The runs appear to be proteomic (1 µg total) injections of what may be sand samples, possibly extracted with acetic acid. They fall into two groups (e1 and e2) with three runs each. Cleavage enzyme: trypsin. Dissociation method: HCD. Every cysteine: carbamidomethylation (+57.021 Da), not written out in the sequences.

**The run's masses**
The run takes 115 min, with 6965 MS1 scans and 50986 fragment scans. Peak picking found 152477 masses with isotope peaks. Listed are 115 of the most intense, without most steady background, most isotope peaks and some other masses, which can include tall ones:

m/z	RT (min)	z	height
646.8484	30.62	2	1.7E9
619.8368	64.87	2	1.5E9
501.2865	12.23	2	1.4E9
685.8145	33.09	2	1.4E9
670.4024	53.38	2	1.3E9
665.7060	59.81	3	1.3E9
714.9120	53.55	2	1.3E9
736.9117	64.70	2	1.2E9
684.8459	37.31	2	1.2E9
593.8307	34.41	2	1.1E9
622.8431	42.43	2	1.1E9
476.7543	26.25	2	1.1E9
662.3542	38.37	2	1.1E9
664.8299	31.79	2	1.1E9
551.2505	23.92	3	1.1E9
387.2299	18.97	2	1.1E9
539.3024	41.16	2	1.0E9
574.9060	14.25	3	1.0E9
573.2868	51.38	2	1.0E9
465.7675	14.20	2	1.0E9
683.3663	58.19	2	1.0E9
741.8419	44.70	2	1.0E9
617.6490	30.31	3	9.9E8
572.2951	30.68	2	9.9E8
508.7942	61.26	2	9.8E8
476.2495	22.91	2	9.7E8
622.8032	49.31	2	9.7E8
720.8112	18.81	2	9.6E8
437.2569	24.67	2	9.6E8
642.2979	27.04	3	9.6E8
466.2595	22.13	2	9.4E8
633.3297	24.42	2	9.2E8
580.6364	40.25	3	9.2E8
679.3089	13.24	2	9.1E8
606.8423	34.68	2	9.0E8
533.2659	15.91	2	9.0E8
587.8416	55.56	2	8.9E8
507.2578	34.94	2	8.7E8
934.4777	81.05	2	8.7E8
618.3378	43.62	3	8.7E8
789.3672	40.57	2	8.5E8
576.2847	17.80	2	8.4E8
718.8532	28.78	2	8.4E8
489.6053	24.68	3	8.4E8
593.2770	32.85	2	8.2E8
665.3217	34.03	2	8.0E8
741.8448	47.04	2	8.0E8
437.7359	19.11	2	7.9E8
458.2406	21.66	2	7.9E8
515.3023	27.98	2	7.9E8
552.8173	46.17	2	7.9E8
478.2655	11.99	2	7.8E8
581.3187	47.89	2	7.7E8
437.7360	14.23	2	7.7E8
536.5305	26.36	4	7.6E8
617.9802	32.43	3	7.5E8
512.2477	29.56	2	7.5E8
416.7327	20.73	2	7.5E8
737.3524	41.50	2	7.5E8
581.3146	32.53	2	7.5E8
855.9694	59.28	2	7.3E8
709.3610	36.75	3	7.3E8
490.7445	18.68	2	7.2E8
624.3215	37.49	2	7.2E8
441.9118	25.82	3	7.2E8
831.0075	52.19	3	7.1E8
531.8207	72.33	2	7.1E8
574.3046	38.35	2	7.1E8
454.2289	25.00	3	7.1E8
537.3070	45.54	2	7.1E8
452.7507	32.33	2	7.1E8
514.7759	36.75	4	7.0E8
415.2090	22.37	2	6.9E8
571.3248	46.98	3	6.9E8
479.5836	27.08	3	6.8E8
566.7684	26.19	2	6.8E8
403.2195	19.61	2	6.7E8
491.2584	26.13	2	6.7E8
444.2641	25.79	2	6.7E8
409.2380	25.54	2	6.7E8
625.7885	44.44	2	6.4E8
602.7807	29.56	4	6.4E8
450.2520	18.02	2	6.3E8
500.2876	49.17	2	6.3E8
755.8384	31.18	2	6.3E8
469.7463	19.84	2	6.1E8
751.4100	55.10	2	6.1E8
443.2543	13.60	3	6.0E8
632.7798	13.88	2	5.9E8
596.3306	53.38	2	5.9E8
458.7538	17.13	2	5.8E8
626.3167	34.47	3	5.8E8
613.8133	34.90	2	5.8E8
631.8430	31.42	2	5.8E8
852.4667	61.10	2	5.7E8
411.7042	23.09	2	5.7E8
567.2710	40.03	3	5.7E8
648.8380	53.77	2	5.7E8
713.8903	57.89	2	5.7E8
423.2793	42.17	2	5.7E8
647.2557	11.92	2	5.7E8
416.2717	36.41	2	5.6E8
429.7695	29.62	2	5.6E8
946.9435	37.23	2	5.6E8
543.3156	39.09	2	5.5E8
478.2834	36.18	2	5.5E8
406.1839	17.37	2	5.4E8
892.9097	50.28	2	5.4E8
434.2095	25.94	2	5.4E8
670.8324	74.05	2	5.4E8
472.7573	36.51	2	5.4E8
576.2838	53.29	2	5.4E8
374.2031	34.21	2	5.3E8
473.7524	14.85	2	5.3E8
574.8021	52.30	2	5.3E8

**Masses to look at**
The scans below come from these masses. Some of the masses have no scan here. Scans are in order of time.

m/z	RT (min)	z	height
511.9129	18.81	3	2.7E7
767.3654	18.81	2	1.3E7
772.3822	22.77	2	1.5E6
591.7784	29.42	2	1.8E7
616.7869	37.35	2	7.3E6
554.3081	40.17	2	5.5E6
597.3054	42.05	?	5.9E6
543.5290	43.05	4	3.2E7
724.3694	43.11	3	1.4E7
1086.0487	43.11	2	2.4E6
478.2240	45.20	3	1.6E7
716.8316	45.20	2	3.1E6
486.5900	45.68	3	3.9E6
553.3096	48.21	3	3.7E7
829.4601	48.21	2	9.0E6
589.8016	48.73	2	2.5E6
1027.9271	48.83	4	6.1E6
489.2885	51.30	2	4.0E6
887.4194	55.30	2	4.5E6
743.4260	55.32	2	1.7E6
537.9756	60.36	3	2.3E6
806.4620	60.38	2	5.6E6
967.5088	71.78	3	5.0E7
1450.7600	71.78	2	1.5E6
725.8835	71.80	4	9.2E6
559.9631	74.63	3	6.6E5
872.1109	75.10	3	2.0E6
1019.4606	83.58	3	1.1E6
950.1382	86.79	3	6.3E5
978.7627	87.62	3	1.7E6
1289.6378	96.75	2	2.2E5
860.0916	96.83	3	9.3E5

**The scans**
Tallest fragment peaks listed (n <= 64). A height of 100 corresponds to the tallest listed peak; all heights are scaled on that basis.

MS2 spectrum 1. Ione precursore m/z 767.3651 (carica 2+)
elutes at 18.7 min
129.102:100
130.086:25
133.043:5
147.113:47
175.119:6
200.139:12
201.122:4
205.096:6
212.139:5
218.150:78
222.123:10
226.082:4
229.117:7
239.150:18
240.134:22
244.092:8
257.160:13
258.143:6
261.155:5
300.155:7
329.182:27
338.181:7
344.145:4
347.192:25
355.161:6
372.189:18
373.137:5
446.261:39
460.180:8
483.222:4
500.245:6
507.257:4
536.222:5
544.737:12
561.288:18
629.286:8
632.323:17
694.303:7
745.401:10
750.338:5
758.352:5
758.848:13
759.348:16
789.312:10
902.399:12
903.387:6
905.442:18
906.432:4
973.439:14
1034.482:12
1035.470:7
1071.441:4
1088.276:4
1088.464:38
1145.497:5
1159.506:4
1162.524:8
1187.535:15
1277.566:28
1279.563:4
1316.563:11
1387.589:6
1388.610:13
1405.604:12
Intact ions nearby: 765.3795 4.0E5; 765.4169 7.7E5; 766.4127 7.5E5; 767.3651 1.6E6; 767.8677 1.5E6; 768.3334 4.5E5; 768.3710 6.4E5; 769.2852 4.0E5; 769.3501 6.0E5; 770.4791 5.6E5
What each peak is: y1-H2O 129.10 | y2 218.15 | y1 147.11 | y4 446.26 | b9 1088.46 | y11 1277.57 | y3-H2O 329.18 | y1-NH3 130.09 | y3 347.19 | b2-NH3 240.13 | y5 561.29 | y8 905.44 | b2-H2O 239.15 | b3 372.19 | y6 632.32 | p-NH3^2+i 759.35 | b10 1187.54 | b8 973.44 | y12-NH3 1388.61 | b2 257.16 | p-NH3^2 758.85 | y9 1034.48 | b9^2 544.74 | b7 902.40 | y2-H2O 200.14 | y12 1405.60 | b11 1316.56 | b6 789.31 | y7 745.40 | internal QD 244.09 | b5 629.29 | y10 1162.52 | b12^2 694.30 | internal LAD 300.16 | internal VE 229.12 | b4 500.25 | b3-NH3 355.16 | Imm-C(cam) 133.04 | b9-NH3^2 536.22 | p-H2O^2 758.35 | internal DQE 373.14 | y10-NH3 1145.50 | internal DVE 344.15 | b9-NH3 1071.44 | b4-NH3 483.22 | y2-NH3 201.12
Best match: KQDQECLADVEAK (secure)

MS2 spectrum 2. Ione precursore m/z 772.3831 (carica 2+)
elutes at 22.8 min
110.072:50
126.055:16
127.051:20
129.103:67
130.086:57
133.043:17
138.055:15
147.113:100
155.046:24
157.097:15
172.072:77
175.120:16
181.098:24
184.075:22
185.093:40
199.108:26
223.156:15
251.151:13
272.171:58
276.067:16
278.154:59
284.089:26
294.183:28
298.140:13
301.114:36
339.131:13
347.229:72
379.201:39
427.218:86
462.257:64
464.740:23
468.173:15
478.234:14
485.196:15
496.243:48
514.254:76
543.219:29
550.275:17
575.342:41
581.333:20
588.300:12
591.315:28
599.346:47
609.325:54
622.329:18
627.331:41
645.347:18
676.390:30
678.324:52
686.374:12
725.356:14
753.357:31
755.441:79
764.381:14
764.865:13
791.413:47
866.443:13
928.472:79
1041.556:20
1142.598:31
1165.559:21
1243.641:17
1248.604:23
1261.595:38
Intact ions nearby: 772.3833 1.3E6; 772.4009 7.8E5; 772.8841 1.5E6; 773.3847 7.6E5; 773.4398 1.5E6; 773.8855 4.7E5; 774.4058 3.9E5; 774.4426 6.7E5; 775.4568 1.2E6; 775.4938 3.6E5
What each peak is: y1 147.11 | y8 928.47 | b2 172.07 | y1-H2O 129.10 | y2 278.15 | y1-NH3 130.09 | y6 678.32 | Imm-H 110.07 | y7 791.41 | y3 379.20 | b3 301.11 | y10 1142.60 | b7 753.36 | b3-NH3 284.09 | b2-NH3 155.05 | y8^2 464.74 | b12-H2O 1248.60 | b11 1165.56 | y9 1041.56 | y11^2 622.33 | y11 1243.64 | b5-H2O 485.20 | a7 725.36 | b8 866.44
Best match: GNETTLHINNATMK (secure)

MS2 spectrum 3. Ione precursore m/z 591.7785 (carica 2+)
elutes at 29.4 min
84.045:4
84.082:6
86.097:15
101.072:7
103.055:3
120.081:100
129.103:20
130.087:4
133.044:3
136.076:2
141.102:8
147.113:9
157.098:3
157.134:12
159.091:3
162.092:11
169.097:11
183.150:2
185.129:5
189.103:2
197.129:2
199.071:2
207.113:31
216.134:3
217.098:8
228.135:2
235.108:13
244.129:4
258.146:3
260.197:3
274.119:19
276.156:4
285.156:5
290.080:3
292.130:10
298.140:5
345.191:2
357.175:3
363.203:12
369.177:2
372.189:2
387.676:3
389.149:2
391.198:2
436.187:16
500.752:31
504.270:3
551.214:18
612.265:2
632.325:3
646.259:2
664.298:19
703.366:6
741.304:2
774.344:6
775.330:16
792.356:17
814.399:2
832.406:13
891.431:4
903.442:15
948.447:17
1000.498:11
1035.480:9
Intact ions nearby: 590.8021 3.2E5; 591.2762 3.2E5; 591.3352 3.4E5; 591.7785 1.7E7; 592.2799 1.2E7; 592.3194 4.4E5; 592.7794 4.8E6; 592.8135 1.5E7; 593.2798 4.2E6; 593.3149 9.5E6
What each peak is: Imm-F 120.08 | a2 207.11 | y1-H2O 129.10 | b3-H2O 274.12 | y5 664.30 | y4 551.21 | y6 792.36 | y8 948.45 | y3 436.19 | y6-NH3 775.33 | Imm-L/I 86.10 | b2 235.11 | a4 363.20 | b3 292.13 | y9 1035.48 | y1 147.11 | b2-H2O 217.10 | Imm-Q 101.07 | y6-H2O 774.34 | Imm-K-NH3 84.08 | internal GVQ 285.16 | y1-NH3 130.09 | Imm-E-H2O 84.05 | y7 891.43 | y2 276.16 | internal SGV 244.13 | internal GV 157.10 | y2-H2O 258.15 | y6-H2O^2 387.68 | Imm-C(cam) 133.04 | internal QLD 357.18 | internal CE 290.08 | internal SGVQ 372.19 | internal VQ 228.14 | internal LDC 389.15 | b4 391.20
Best match: FSGVQLDCEK (secure)

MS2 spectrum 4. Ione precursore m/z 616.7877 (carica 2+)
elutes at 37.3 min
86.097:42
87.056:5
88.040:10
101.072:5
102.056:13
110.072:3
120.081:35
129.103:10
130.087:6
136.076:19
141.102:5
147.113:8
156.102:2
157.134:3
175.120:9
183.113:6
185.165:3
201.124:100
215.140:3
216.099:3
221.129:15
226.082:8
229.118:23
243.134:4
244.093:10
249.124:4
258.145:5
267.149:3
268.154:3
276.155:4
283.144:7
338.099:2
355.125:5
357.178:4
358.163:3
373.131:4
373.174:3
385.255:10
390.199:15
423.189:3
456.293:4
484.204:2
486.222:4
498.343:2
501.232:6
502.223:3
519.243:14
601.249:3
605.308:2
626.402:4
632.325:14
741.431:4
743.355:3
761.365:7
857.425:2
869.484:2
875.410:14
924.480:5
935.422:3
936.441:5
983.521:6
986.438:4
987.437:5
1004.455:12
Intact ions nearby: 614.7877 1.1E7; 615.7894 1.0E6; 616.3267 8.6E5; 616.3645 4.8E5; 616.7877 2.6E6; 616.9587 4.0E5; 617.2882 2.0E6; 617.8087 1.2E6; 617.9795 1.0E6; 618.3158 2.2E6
What each peak is: a2 201.12 | Imm-L/I 86.10 | b2 229.12 | y3 390.20 | y7 875.41 | y4 519.24 | y5 632.33 | Imm-E 102.06 | y8 1004.46 | internal EN 244.09 | y1-H2O 129.10 | a1 88.04 | y1 147.11 | internal EN-H2O 226.08 | y6 761.37 | y1-NH3 130.09 | y4-H2O 501.23 | Imm-N 87.06 | y2-H2O 258.15 | y8-H2O+i 987.44 | y8-H2O 986.44 | internal LE 243.13 | internal LEN 357.18 | y2 276.16 | internal LENE 486.22 | internal LE-CO 215.14 | y3-NH3 373.17 | b3 358.16 | internal EN-CO 216.10 | b5 601.25 | y6-H2O 743.36
Best match: DLENELENEK (secure)

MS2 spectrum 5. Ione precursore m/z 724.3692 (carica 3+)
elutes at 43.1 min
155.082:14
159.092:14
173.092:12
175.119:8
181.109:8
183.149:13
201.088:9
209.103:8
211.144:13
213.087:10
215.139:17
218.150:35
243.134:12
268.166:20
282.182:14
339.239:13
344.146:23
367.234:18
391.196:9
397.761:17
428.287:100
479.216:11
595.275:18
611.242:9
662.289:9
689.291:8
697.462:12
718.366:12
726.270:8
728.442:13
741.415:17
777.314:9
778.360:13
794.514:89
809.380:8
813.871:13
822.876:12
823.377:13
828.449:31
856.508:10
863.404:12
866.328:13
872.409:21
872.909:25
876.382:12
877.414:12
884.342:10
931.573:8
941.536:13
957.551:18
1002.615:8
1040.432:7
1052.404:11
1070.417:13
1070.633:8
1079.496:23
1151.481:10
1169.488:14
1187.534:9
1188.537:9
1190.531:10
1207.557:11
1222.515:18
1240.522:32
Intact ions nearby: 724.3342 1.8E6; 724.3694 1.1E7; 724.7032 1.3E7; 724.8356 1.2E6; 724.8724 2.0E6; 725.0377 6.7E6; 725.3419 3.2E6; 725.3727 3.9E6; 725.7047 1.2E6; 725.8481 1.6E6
What each peak is: y4 428.29 | y8 794.51 | y2 218.15 | b12 1240.52 | b17^2+i 872.91 | b17^2 872.41 | internal PGL 268.17 | b12-H2O 1222.52 | internal PGLV 367.23 | y8^2 397.76 | internal PG 155.08 | Imm-W 159.09 | internal PLA 282.18 | b11 1169.49 | b9-H2O 866.33 | b10 1070.42 | b16^2+i 823.38 | b16-H2O^2 813.87 | internal PL-CO 183.15 | internal PL 211.14 | p-H2O^3 718.37 | y7 697.46 | b17-H2O^2 863.40 | b16^2 822.88 | a2 173.09 | b10-H2O 1052.40 | b11-H2O 1151.48 | b9 884.34 | b2 201.09 | b6 611.24 | b13^2 689.29 | y10 1002.62 | internal AH 209.10 | y9 931.57 | b7 726.27 | internal AH-CO 181.11
Best match: EATDGHDGTWVAHPGLVPLAK (secure)
Looks chimeric with: IDDYISPITGEPK/2 at m/z 724.37, with b3 344.15 | y7 741.42 | y8 828.45 | y9 941.54

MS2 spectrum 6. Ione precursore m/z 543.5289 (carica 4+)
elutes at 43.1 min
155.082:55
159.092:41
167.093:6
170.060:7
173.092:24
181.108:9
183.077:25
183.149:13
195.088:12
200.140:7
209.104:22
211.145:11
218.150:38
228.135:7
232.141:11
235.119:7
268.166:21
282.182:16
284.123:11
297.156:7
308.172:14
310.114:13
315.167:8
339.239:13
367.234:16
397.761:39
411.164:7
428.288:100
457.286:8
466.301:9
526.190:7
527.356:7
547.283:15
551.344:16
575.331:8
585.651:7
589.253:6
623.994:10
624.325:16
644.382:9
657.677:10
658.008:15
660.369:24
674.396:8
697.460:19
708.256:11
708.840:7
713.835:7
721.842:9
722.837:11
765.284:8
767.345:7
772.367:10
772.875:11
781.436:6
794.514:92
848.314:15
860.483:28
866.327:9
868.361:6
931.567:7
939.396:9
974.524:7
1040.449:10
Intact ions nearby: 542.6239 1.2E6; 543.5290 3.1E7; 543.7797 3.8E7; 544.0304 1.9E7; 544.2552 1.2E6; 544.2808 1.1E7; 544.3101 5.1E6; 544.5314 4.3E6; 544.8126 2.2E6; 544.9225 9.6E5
Same neutral mass as scan 5, at another charge and at about the same time. The peaks in common include scan 5's y2, y4, y7, y8, y8^2 and y9.
What each peak is: y4 428.29 | y8 794.51 | internal PG 155.08 | Imm-W 159.09 | y8^2 397.76 | y2 218.15 | b2-H2O 183.08 | a2 173.09 | internal AH 209.10 | internal PGL 268.17 | y7 697.46 | internal PLA 282.18 | y11^2 551.34 | y18^3+i 624.33 | internal PGLV 367.23 | y19^3+i 658.01 | internal VAH 308.17 | internal PL-CO 183.15 | internal DGH 310.11 | internal GH 195.09 | b3-H2O 284.12 | internal PL 211.15 | b7-H2O 708.26 | y19^3 657.68 | y18^3 623.99 | b9-H2O 866.33 | internal AH-CO 181.11 | y12^2 644.38 | b8-H2O 765.28 | internal HP 235.12 | y17^3 585.65 | internal TDGH 411.16 | y9 931.57 | y2-H2O 200.14 | y5 527.36 | internal GH-CO 167.09
Best match: EATDGHDGTWVAHPGLVPLAK (secure)
Looks chimeric with: INSLLSIDGR/2 at m/z 544.31, with b2 228.14 | y2 232.14 | b3 315.17 | y5 547.28 | y6 660.37 | y8 860.48 | y9 974.52

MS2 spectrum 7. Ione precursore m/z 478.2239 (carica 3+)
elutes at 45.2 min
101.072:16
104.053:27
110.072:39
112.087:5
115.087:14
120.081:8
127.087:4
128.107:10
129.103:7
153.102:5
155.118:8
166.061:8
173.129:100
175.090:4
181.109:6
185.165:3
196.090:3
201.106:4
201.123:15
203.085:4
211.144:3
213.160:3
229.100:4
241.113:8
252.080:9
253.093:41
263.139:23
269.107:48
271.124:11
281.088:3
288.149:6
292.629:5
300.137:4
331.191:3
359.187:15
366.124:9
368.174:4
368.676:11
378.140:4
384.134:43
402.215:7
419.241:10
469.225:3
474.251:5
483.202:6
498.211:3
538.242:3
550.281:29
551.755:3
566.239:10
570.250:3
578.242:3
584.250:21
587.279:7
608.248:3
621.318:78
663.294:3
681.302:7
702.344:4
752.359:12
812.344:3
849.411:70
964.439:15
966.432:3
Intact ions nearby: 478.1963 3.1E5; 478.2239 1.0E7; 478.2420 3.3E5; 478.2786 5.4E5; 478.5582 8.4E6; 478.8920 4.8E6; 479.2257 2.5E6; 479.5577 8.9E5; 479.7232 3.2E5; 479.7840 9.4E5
What each peak is: a2 173.13 | y5 621.32 | y7 849.41 | internal MH 269.11 | internal MHD 384.13 | internal HD 253.09 | Imm-H 110.07 | y4 550.28 | Imm-M 104.05 | y2 263.14 | b5 584.25 | internal AMR 359.19 | y8 964.44 | b2 201.12 | y6 752.36 | y3 419.24 | b5-H2O 566.24 | internal MH-CO 241.11 | Imm-F 120.08 | b6 681.30 | internal PMAMR 587.28 | y3-NH3 402.22 | internal MR 288.15 | internal VMHD 483.20 | b5^2 292.63 | Imm-R-NH3 112.09 | internal MA-CO 175.09 | internal PM-CO 201.11 | internal PMA 300.14 | y6-NH3^2 368.17 | internal MA 203.09 | internal PM 229.10 | b7 812.34 | b4 469.23 | b6-H2O 663.29
Best match: TVMHDPMAMRPF (secure)

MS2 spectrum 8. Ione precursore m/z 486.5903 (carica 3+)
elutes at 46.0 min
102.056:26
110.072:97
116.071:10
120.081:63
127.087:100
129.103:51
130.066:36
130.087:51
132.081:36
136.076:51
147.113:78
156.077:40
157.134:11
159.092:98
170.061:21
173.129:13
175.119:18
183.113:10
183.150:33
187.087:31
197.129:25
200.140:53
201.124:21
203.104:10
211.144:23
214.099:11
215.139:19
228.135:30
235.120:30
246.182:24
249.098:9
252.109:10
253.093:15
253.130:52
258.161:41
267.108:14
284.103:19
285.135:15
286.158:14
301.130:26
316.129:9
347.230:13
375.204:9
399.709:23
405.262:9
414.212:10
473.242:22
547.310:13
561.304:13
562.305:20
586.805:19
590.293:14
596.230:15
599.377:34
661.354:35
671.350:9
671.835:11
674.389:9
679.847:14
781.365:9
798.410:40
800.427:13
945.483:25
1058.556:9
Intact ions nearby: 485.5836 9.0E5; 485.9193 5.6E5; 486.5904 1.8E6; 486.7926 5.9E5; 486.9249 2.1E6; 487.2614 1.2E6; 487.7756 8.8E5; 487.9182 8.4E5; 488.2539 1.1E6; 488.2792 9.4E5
What each peak is: Imm-W 159.09 | Imm-H 110.07 | y1 147.11 | Imm-F 120.08 | y1-NH3 130.09 | y1-H2O 129.10 | a2 258.16 | y7 798.41 | y6 661.35 | Imm-E 102.06 | y8 945.48 | y2 246.18 | y7^2 399.71 | y8^2 473.24 | y10^2 586.81 | b2 286.16 | y11^2 679.85 | y3 347.23 | y5 547.31 | internal WNL 414.21 | internal NLF 375.20 | y9 1058.56
Best match: VWNLFHNAETVK (secure)

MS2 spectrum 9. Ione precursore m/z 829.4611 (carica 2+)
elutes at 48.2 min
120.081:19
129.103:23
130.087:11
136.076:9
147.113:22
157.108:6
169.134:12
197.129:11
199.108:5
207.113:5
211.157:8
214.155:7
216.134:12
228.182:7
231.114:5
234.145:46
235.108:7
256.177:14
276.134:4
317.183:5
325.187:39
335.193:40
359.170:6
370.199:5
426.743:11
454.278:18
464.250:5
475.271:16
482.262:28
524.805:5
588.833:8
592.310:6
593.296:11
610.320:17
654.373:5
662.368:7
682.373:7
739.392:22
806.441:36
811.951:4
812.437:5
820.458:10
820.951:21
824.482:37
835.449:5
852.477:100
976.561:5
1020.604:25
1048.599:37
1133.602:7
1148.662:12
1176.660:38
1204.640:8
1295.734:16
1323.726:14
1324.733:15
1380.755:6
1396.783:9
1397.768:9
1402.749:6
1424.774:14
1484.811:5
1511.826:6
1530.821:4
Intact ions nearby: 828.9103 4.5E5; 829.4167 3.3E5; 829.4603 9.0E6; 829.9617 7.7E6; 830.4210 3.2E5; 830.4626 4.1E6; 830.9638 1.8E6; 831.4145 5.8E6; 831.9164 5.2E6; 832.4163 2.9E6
What each peak is: b8 852.48 | y2 234.15 | y3 335.19 | internal PVQ 325.19 | b11 1176.66 | b10 1048.60 | a8 824.48 | y7 806.44 | y4 482.26 | a10 1020.60 | y1-H2O 129.10 | y1 147.11 | b7 739.39 | p-NH3^2 820.95 | Imm-F 120.08 | b4 454.28 | y5 610.32 | b9^2 475.27 | a12 1295.73 | b12+i 1324.73 | b12 1323.73 | b2 256.18 | b13 1424.77 | internal VP-CO 169.13 | a11 1148.66 | y2-H2O 216.13 | y1-NH3 130.09 | y5-NH3 593.30 | b8^2 426.74 | internal VP 197.13 | p-H2O^2 820.46 | a13 1396.78 | y11 1204.64 | b11^2 588.83 | a2 228.18 | b6 682.37 | b12^2 662.37 | y13 1402.75 | y5-H2O 592.31 | a6 654.37 | y4-H2O 464.25 | b8-NH3 835.45 | b7^2 370.20 | b10^2 524.81 | y3-H2O 317.18 | internal PT 199.11 | internal QF 276.13
Best match: RVPTPMGLPVQFTSK (secure)

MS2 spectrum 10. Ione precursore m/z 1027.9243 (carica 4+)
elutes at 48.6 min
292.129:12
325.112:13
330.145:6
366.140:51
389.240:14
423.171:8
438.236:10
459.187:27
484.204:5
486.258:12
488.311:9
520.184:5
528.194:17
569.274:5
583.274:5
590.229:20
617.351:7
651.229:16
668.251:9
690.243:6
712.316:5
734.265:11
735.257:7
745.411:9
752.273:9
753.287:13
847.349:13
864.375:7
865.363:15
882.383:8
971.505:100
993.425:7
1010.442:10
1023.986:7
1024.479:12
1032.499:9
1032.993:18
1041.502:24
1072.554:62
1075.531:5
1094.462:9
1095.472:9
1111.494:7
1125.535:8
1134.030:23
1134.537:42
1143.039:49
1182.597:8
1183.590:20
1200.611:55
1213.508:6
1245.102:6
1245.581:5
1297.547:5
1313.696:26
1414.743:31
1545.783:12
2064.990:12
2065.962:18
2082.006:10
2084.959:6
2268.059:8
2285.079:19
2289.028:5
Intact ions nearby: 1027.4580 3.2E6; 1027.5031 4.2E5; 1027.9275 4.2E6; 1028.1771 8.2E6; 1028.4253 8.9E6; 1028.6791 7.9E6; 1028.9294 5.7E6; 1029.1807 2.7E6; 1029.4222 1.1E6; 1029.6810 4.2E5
What each peak is: -
Best match: no confident match

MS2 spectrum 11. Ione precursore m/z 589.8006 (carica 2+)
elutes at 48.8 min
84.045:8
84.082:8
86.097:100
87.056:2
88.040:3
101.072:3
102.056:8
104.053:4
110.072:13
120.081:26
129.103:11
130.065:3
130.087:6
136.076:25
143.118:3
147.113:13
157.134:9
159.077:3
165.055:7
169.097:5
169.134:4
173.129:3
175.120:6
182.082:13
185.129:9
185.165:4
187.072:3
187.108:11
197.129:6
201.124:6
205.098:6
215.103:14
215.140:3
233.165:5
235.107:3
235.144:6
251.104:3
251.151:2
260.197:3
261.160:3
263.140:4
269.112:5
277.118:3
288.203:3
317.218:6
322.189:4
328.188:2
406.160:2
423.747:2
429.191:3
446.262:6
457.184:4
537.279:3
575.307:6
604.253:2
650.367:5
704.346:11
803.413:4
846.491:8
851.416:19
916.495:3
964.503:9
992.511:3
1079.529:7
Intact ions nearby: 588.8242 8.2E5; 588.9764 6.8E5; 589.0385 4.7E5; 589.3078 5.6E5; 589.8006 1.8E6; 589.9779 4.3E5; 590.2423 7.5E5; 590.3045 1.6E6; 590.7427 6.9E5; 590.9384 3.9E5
What each peak is: Imm-L/I 86.10 | Imm-F 120.08 | y7 851.42 | b2 215.10 | y1 147.11 | y6 704.35 | y1-H2O 129.10 | a2 187.11 | y8 964.50 | Imm-E-H2O 84.05 | Imm-K-NH3 84.08 | Imm-E 102.06 | y9 1079.53 | y1-NH3 130.09 | y4 446.26 | y5 575.31 | y3 317.22 | internal IF-CO 233.17 | internal EG-CO 159.08 | Imm-D 88.04 | internal FE 277.12 | internal IF 261.16 | internal EG 187.07 | y2 260.20 | b3 328.19 | internal FEE 406.16
Best match: VDIFEEEGLK (secure)

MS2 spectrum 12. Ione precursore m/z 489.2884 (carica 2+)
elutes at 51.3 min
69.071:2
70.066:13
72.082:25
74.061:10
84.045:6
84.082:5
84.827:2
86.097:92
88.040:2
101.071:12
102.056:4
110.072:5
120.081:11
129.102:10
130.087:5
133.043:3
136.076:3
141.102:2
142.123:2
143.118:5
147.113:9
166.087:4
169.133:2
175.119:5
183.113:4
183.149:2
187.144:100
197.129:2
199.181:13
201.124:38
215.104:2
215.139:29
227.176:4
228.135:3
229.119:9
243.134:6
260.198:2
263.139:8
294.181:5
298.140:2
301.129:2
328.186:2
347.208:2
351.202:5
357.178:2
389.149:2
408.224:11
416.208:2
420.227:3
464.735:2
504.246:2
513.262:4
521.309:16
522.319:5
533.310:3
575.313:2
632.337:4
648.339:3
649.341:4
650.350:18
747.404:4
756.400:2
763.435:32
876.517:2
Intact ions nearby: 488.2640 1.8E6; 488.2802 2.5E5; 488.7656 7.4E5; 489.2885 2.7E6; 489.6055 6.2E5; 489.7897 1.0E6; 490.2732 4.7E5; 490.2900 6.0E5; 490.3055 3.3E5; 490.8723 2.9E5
What each peak is: a2 187.14 | Imm-L/I 86.10 | y7 763.44 | b2 215.14 | y6 650.35 | y5 521.31 | internal LI-CO 199.18 | Imm-F 120.08 | y4 408.22 | a1 74.06 | y1-H2O 129.10 | y1 147.11 | Imm-E-H2O 84.05 | internal IE 243.13 | y3 351.20 | y1-NH3 130.09 | y2 294.18 | Imm-K-NH3 84.08 | Imm-E 102.06 | internal LI 227.18 | y6-H2O 632.34 | internal LGG 228.14 | b2-H2O 197.13 | internal ELGG 357.18 | y8 876.52
Best match: TLIELGGFK (secure)

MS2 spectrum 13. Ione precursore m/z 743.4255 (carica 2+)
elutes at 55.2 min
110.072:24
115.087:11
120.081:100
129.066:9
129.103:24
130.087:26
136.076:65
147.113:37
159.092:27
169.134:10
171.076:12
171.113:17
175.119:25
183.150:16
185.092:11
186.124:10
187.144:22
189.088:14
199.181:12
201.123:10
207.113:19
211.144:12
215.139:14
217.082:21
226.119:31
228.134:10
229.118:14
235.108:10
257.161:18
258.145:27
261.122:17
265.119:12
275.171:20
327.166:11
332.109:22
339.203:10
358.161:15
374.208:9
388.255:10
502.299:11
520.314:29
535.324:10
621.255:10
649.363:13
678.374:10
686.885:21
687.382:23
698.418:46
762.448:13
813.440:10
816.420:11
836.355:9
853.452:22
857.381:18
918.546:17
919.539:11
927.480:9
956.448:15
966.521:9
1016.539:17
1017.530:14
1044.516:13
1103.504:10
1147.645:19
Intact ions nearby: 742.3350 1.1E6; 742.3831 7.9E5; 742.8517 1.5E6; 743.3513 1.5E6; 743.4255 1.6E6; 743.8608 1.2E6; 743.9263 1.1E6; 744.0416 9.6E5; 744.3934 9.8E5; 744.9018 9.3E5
What each peak is: Imm-F 120.08 | y1 147.11 | y2-NH3 258.15 | y1-NH3 130.09 | y1-H2O 129.10 | y12^2+i 687.38 | y12^2 686.89 | y2 275.17 | y10 1147.65 | y2-H2O 257.16 | y8 918.55 | a2 183.15 | y5 649.36 | y6 762.45 | b2 211.14 | internal PQT 327.17 | b3 339.20 | y12-NH3^2 678.37 | y4 535.32 | y3 388.26
Best match: LPQTQGVLNFIQK (secure)
Looks chimeric with: YEAGDHLAVFPTNDPVLVDR/3 at m/z 743.37, with y1 175.12 | y4 502.30 | y6 698.42 | b8 857.38 | b9 956.45

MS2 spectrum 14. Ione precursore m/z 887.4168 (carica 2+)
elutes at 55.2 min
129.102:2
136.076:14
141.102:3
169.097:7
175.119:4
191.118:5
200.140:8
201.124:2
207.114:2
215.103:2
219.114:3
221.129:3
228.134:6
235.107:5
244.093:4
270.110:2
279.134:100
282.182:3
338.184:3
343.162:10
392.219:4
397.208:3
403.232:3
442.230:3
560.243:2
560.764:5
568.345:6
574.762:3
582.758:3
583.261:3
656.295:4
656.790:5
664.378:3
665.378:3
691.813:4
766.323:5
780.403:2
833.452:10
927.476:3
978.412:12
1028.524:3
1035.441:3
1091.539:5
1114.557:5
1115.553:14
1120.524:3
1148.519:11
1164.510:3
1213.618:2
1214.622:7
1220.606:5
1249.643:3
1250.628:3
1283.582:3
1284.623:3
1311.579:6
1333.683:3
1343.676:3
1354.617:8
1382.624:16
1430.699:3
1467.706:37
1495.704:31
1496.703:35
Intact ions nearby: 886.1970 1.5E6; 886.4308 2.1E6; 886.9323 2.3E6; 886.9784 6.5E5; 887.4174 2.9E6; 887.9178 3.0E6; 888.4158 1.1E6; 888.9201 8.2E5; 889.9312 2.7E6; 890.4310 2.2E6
What each peak is: y2 279.13 | a14 1467.71 | b14+i 1496.70 | b14 1495.70 | b13 1382.62 | Imm-Y 136.08 | b9 978.41 | b11 1148.52 | a13 1354.62 | b12 1311.58 | a2 191.12 | internal FS 235.11 | b12^2 656.30 | y3 392.22 | b13^2 691.81 | b10 1035.44 | b11^2 574.76 | a11 1120.52 | b2 219.11 | a12 1283.58 | internal ALP 282.18 | internal FS-CO 207.11 | internal PDG 270.11
Best match: AFSCSGRPDGIYALPY (secure)

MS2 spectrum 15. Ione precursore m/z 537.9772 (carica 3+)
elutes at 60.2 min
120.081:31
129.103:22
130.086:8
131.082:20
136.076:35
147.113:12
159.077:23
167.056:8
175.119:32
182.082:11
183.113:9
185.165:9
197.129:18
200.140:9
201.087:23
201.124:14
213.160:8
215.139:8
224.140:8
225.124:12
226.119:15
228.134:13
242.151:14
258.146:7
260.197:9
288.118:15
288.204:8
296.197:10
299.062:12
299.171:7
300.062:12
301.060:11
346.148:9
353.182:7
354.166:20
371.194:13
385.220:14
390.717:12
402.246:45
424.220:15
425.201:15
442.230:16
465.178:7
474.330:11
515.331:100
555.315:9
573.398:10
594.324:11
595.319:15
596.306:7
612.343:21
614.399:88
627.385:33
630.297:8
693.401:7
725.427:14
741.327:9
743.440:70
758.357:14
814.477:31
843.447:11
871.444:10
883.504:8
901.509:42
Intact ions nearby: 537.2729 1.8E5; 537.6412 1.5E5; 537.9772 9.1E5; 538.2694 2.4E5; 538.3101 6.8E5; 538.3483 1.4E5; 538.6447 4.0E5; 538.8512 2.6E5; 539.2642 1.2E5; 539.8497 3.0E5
What each peak is: y4 515.33 | y5 614.40 | y6 743.44 | y3 402.25 | y8 901.51 | y1 175.12 | y7 814.48 | internal EA 201.09 | internal SA 159.08 | internal SA-CO 131.08 | b3-NH3 354.17 | b4 442.23 | b4-H2O 424.22 | internal SAE 288.12 | b4-NH3 425.20 | y3-NH3 385.22 | b2 242.15 | y6-H2O 725.43 | internal IN 228.13 | b3 371.19 | b2-NH3 225.12 | b6-H2O 594.32 | internal VI-CO 185.17 | b5 555.32 | internal IN-CO 200.14 | b2-H2O 224.14 | y2 288.20 | y8-H2O 883.50 | internal VI 213.16 | b3-H2O 353.18 | b7-H2O 693.40 | internal VSA 258.15
Best match: QLEAIGVSAEVINLR (secure)

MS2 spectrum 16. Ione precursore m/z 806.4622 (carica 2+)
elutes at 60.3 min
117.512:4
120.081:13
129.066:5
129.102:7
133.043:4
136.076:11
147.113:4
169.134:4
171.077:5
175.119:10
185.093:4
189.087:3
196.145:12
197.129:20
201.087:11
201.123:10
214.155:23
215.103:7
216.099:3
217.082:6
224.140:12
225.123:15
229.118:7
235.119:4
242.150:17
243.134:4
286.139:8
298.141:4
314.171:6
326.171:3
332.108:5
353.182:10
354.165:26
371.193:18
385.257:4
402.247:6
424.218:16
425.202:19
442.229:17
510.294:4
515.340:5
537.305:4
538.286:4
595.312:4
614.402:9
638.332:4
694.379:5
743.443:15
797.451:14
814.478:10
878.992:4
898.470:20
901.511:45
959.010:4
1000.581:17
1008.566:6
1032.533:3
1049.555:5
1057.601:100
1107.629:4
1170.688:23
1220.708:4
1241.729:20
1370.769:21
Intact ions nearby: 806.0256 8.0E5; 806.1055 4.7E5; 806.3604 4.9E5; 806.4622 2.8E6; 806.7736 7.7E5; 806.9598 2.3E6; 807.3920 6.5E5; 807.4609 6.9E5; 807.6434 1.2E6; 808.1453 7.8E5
The same neutral mass as scan 15, at another charge and at about the same time. The peaks in common include that scan's b3, b4, y1, y3, y5, y6, y7 and y8.
What each peak is: y10 1057.60 | y8 901.51 | b3-NH3 354.17 | y11 1170.69 | a2 214.16 | y13 1370.77 | y12 1241.73 | b4-NH3 425.20 | b3 371.19 | b2 242.15 | y9 1000.58 | b4 442.23 | b4-H2O 424.22 | y6 743.44 | b2-NH3 225.12 | p-H2O^2 797.45 | b2-H2O 224.14 | internal EA 201.09 | y7 814.48 | internal EV-CO 201.12 | b3-H2O 353.18 | y1 175.12 | y5 614.40 | internal EV 229.12 | internal LEA 314.17 | y3 402.25 | b7-NH3 694.38 | b6-NH3 595.31 | b5-NH3 538.29 | internal LE 243.13 | b5-H2O 537.31
Best match: QLEAIGVSAEVINLR (secure)

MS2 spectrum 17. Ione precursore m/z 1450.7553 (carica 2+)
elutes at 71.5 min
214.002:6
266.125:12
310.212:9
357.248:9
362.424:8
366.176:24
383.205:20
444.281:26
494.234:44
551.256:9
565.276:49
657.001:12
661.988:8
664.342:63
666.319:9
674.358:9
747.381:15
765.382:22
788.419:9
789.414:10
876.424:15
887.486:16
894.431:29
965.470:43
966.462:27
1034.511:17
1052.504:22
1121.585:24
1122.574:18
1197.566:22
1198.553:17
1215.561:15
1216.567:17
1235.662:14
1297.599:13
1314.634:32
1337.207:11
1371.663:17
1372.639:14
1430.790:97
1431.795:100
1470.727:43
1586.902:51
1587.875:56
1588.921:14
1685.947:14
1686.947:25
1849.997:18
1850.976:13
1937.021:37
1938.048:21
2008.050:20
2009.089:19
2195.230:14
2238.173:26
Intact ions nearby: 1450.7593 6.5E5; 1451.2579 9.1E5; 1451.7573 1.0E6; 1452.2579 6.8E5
What each peak is: y13+i 1431.80 | y13 1430.79 | b6 664.34 | y15 1586.90 | b5 565.28 | b4 494.23 | b14 1470.73 | b9 965.47 | b12 1314.63 | b8 894.43 | y4 444.28 | y16+i 1686.95 | y10 1121.59 | b3 366.18 | b11-H2O 1197.57 | b10 1052.50 | b7 765.38 | b11-NH3 1198.55 | b13 1371.66 | b11+i 1216.57 | y8 887.49 | b11 1215.56 | b8-H2O 876.42 | b7-H2O 747.38 | y16 1685.95 | b12-NH3 1297.60 | internal HQ 266.13 | y3 357.25 | y7 788.42 | internal PVI 310.21
Best match: IDHQAVTEASYVGVPVISFVNTESPLK (secure)

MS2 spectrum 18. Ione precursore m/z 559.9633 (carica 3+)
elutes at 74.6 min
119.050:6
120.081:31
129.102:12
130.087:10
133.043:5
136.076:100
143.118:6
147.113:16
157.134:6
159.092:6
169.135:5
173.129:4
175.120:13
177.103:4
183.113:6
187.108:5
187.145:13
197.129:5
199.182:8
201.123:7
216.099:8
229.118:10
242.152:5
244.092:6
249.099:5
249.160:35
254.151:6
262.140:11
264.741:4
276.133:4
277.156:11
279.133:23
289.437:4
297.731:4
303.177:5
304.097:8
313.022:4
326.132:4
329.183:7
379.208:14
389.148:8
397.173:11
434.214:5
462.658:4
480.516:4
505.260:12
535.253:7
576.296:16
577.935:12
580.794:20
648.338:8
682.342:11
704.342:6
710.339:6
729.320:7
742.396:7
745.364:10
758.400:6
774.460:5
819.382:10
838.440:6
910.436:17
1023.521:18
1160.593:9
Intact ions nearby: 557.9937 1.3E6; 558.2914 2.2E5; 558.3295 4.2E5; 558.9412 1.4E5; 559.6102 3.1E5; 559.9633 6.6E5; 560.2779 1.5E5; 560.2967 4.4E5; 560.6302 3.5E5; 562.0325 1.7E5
What each peak is: Imm-Y 136.08 | a2 249.16 | Imm-F 120.08 | y9^2 580.79 | y8 1023.52 | y7 910.44 | y1 147.11 | internal LQH 379.21 | y1-H2O 129.10 | b2 277.16 | y2 262.14 | y1-NH3 130.09 | y6-H2O 745.36 | internal DL 229.12 | internal DLC 389.15 | y5 648.34 | internal DL-CO 201.12 | y4 535.25 | Imm-C(cam) 133.04 | internal LQ 242.15
Best match: YLLQHLFDLCIDK (secure)

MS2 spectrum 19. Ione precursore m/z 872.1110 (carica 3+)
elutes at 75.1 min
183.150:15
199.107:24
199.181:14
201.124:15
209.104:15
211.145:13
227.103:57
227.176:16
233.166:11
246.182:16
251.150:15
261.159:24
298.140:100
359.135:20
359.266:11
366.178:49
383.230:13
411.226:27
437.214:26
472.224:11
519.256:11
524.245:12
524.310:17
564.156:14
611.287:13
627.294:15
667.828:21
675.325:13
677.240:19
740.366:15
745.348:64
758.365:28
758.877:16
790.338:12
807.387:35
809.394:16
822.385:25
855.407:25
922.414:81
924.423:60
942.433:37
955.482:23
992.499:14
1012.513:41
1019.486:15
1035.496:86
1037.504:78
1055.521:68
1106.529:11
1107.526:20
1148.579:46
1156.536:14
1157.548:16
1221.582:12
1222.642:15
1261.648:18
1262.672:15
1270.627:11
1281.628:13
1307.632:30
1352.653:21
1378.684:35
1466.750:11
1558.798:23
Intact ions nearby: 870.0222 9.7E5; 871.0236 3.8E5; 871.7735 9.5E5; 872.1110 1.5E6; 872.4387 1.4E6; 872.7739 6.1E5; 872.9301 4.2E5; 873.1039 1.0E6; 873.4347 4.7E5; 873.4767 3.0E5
What each peak is: internal PEA 298.14 | y8 1035.50 | y7 922.41 | b10-H2O 1037.50 | b10 1055.52 | b9-H2O 924.42 | internal PE 227.10 | y9 1148.58 | b9 942.43 | y6 807.39 | internal IPEA 411.23 | b8 855.41 | internal PE-CO 199.11 | y13 1558.80 | b13-H2O^2 667.83 | b13 1352.65 | internal PEALL 524.31 | internal LL 227.18 | y2 246.18 | internal IP-CO 183.15 | internal SI 201.12 | b2 251.15 | b6 627.29 | internal DCCQ 564.16 | internal LL-CO 199.18 | internal IP 211.15 | b12 1281.63 | b10-H2O^2 519.26 | y3 359.27
Best match: LHSGMTIDSIPEALLIDCCQLVK as its M+1 isotope (secure)

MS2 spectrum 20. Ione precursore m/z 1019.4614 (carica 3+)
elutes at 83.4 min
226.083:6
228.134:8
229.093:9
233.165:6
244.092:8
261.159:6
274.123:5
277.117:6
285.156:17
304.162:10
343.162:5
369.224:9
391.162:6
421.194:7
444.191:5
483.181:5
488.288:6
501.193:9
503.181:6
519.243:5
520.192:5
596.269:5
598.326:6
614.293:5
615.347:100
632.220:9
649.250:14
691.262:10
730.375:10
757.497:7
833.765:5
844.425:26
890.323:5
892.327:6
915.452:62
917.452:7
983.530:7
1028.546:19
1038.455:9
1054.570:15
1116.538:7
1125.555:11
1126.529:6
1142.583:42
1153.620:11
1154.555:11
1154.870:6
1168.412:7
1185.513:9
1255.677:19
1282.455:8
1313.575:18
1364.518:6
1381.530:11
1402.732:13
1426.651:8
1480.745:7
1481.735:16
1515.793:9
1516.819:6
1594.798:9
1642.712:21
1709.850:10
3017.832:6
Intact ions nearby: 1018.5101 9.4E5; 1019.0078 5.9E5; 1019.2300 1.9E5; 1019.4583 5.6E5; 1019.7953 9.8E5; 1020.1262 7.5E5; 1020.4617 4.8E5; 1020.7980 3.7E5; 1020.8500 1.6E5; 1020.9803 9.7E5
What each peak is: y5 615.35 | y8 915.45 | y10 1142.58 | y7 844.43 | y11 1255.68 | y9 1028.55 | b5 649.25 | y12 1402.73 | b12 1381.53 | y10-NH3 1125.56 | y6 730.38 | y2 304.16 | y13 1515.79 | b5-NH3 632.22 | b2 244.09 | internal LN 228.13 | b11 1282.46 | b10 1168.41 | internal CLF 421.19 | b2-H2O 226.08 | internal LF-CO 233.17 | b3 391.16 | y5-NH3 598.33 | internal FE 277.12 | internal LFLN 488.29 | b4-NH3 503.18 | b12-NH3 1364.52 | internal LF 261.16 | internal ENV 343.16 | internal CL 274.12 | b8-H2O 890.32
Best match: QDFEEN[Deamidated]GSMENVCLFLNLANDPTIER (probable)

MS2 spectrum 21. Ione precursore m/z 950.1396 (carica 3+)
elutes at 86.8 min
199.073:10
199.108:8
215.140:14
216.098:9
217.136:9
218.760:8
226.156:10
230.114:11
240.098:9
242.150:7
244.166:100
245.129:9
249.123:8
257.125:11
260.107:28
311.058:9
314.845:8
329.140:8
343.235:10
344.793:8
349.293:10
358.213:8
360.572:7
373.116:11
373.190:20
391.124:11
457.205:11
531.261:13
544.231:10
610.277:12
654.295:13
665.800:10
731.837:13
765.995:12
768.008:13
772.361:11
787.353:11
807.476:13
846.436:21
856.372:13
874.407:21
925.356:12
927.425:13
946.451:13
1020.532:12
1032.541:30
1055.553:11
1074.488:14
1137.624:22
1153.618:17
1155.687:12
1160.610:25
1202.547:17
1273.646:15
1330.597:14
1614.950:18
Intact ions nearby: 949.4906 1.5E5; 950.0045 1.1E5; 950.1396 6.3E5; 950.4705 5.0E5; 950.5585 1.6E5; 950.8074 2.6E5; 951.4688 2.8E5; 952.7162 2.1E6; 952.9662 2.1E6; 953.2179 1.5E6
What each peak is: y2 244.17 | y9 1032.54 | y10 1160.61 | b9 874.41 | y7 846.44 | internal QML 373.19 | b12 1202.55 | b11 1074.49 | b13 1330.60 | b9-H2O 856.37 | b10-H2O 927.43 | b6 531.26 | internal SAA 230.11 | internal AEQQ 457.21 | y3 343.24 | y2-H2O 226.16 | internal GSA 216.10
Best match: MGSAALEDVAEQQMLIQSVCETLVPK as its M+1 isotope (probable)

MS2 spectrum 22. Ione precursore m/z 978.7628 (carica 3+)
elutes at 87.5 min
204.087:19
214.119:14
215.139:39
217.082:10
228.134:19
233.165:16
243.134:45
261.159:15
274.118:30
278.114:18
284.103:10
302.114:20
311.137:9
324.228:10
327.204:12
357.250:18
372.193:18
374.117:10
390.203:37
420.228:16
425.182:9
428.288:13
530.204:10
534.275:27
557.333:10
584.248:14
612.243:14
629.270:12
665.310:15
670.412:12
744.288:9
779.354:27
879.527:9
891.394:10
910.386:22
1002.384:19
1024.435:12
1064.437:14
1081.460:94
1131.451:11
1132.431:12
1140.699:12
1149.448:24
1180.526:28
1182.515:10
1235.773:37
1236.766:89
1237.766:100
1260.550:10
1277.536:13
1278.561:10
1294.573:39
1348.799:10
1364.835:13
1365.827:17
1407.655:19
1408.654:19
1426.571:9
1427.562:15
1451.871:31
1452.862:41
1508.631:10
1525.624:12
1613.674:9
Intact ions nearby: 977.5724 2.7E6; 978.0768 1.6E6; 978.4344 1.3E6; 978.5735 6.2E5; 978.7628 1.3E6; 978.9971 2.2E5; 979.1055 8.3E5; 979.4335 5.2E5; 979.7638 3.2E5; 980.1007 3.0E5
What each peak is: -
Best match: unassigned

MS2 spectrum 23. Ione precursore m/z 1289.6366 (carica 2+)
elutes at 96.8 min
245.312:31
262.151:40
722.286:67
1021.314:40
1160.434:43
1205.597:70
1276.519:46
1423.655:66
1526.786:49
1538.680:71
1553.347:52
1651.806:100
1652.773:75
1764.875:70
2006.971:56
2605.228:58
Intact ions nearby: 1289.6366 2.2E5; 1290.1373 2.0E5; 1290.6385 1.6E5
What each peak is: y15 1651.81 | y14 1538.68 | y11 1205.60 | y16 1764.88 | y6 722.29 | y13 1423.66 | y18 2006.97 | y2 262.15
Best match: TLEEVNQLLDSMGLTVLSEEDSR (probable)

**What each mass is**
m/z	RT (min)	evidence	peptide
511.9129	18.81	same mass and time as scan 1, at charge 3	KQDQECLADVEAK
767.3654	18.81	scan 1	KQDQECLADVEAK
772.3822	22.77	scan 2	GNETTLHINNATMK
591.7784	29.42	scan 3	FSGVQLDCEK
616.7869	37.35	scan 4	DLENELENEK
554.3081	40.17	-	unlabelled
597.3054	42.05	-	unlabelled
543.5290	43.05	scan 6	EATDGHDGTWVAHPGLVPLAK
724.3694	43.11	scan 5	EATDGHDGTWVAHPGLVPLAK
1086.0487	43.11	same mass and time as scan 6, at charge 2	EATDGHDGTWVAHPGLVPLAK
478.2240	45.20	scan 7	TVMHDPMAMRPF
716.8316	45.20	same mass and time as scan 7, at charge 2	TVMHDPMAMRPF
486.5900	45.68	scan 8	VWNLFHNAETVK
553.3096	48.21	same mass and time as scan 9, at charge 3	RVPTPMGLPVQFTSK
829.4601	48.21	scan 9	RVPTPMGLPVQFTSK
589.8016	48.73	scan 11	VDIFEEEGLK
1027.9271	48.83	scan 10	unlabelled
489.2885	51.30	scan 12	TLIELGGFK
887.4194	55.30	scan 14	AFSCSGRPDGIYALPY
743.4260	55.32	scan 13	LPQTQGVLNFIQK
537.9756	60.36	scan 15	QLEAIGVSAEVINLR
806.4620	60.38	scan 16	QLEAIGVSAEVINLR
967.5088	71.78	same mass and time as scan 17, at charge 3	IDHQAVTEASYVGVPVISFVNTESPLK
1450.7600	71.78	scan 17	IDHQAVTEASYVGVPVISFVNTESPLK
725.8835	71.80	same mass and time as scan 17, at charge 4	IDHQAVTEASYVGVPVISFVNTESPLK
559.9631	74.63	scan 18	YLLQHLFDLCIDK
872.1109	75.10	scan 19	LHSGMTIDSIPEALLIDCCQLVK as its M+1 isotope
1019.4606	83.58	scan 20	QDFEEN[Deamidated]GSMENVCLFLNLANDPTIER
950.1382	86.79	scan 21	MGSAALEDVAEQQMLIQSVCETLVPK as its M+1 isotope
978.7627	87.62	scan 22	unlabelled
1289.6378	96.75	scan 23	TLEEVNQLLDSMGLTVLSEEDSR
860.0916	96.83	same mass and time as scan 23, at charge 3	TLEEVNQLLDSMGLTVLSEEDSR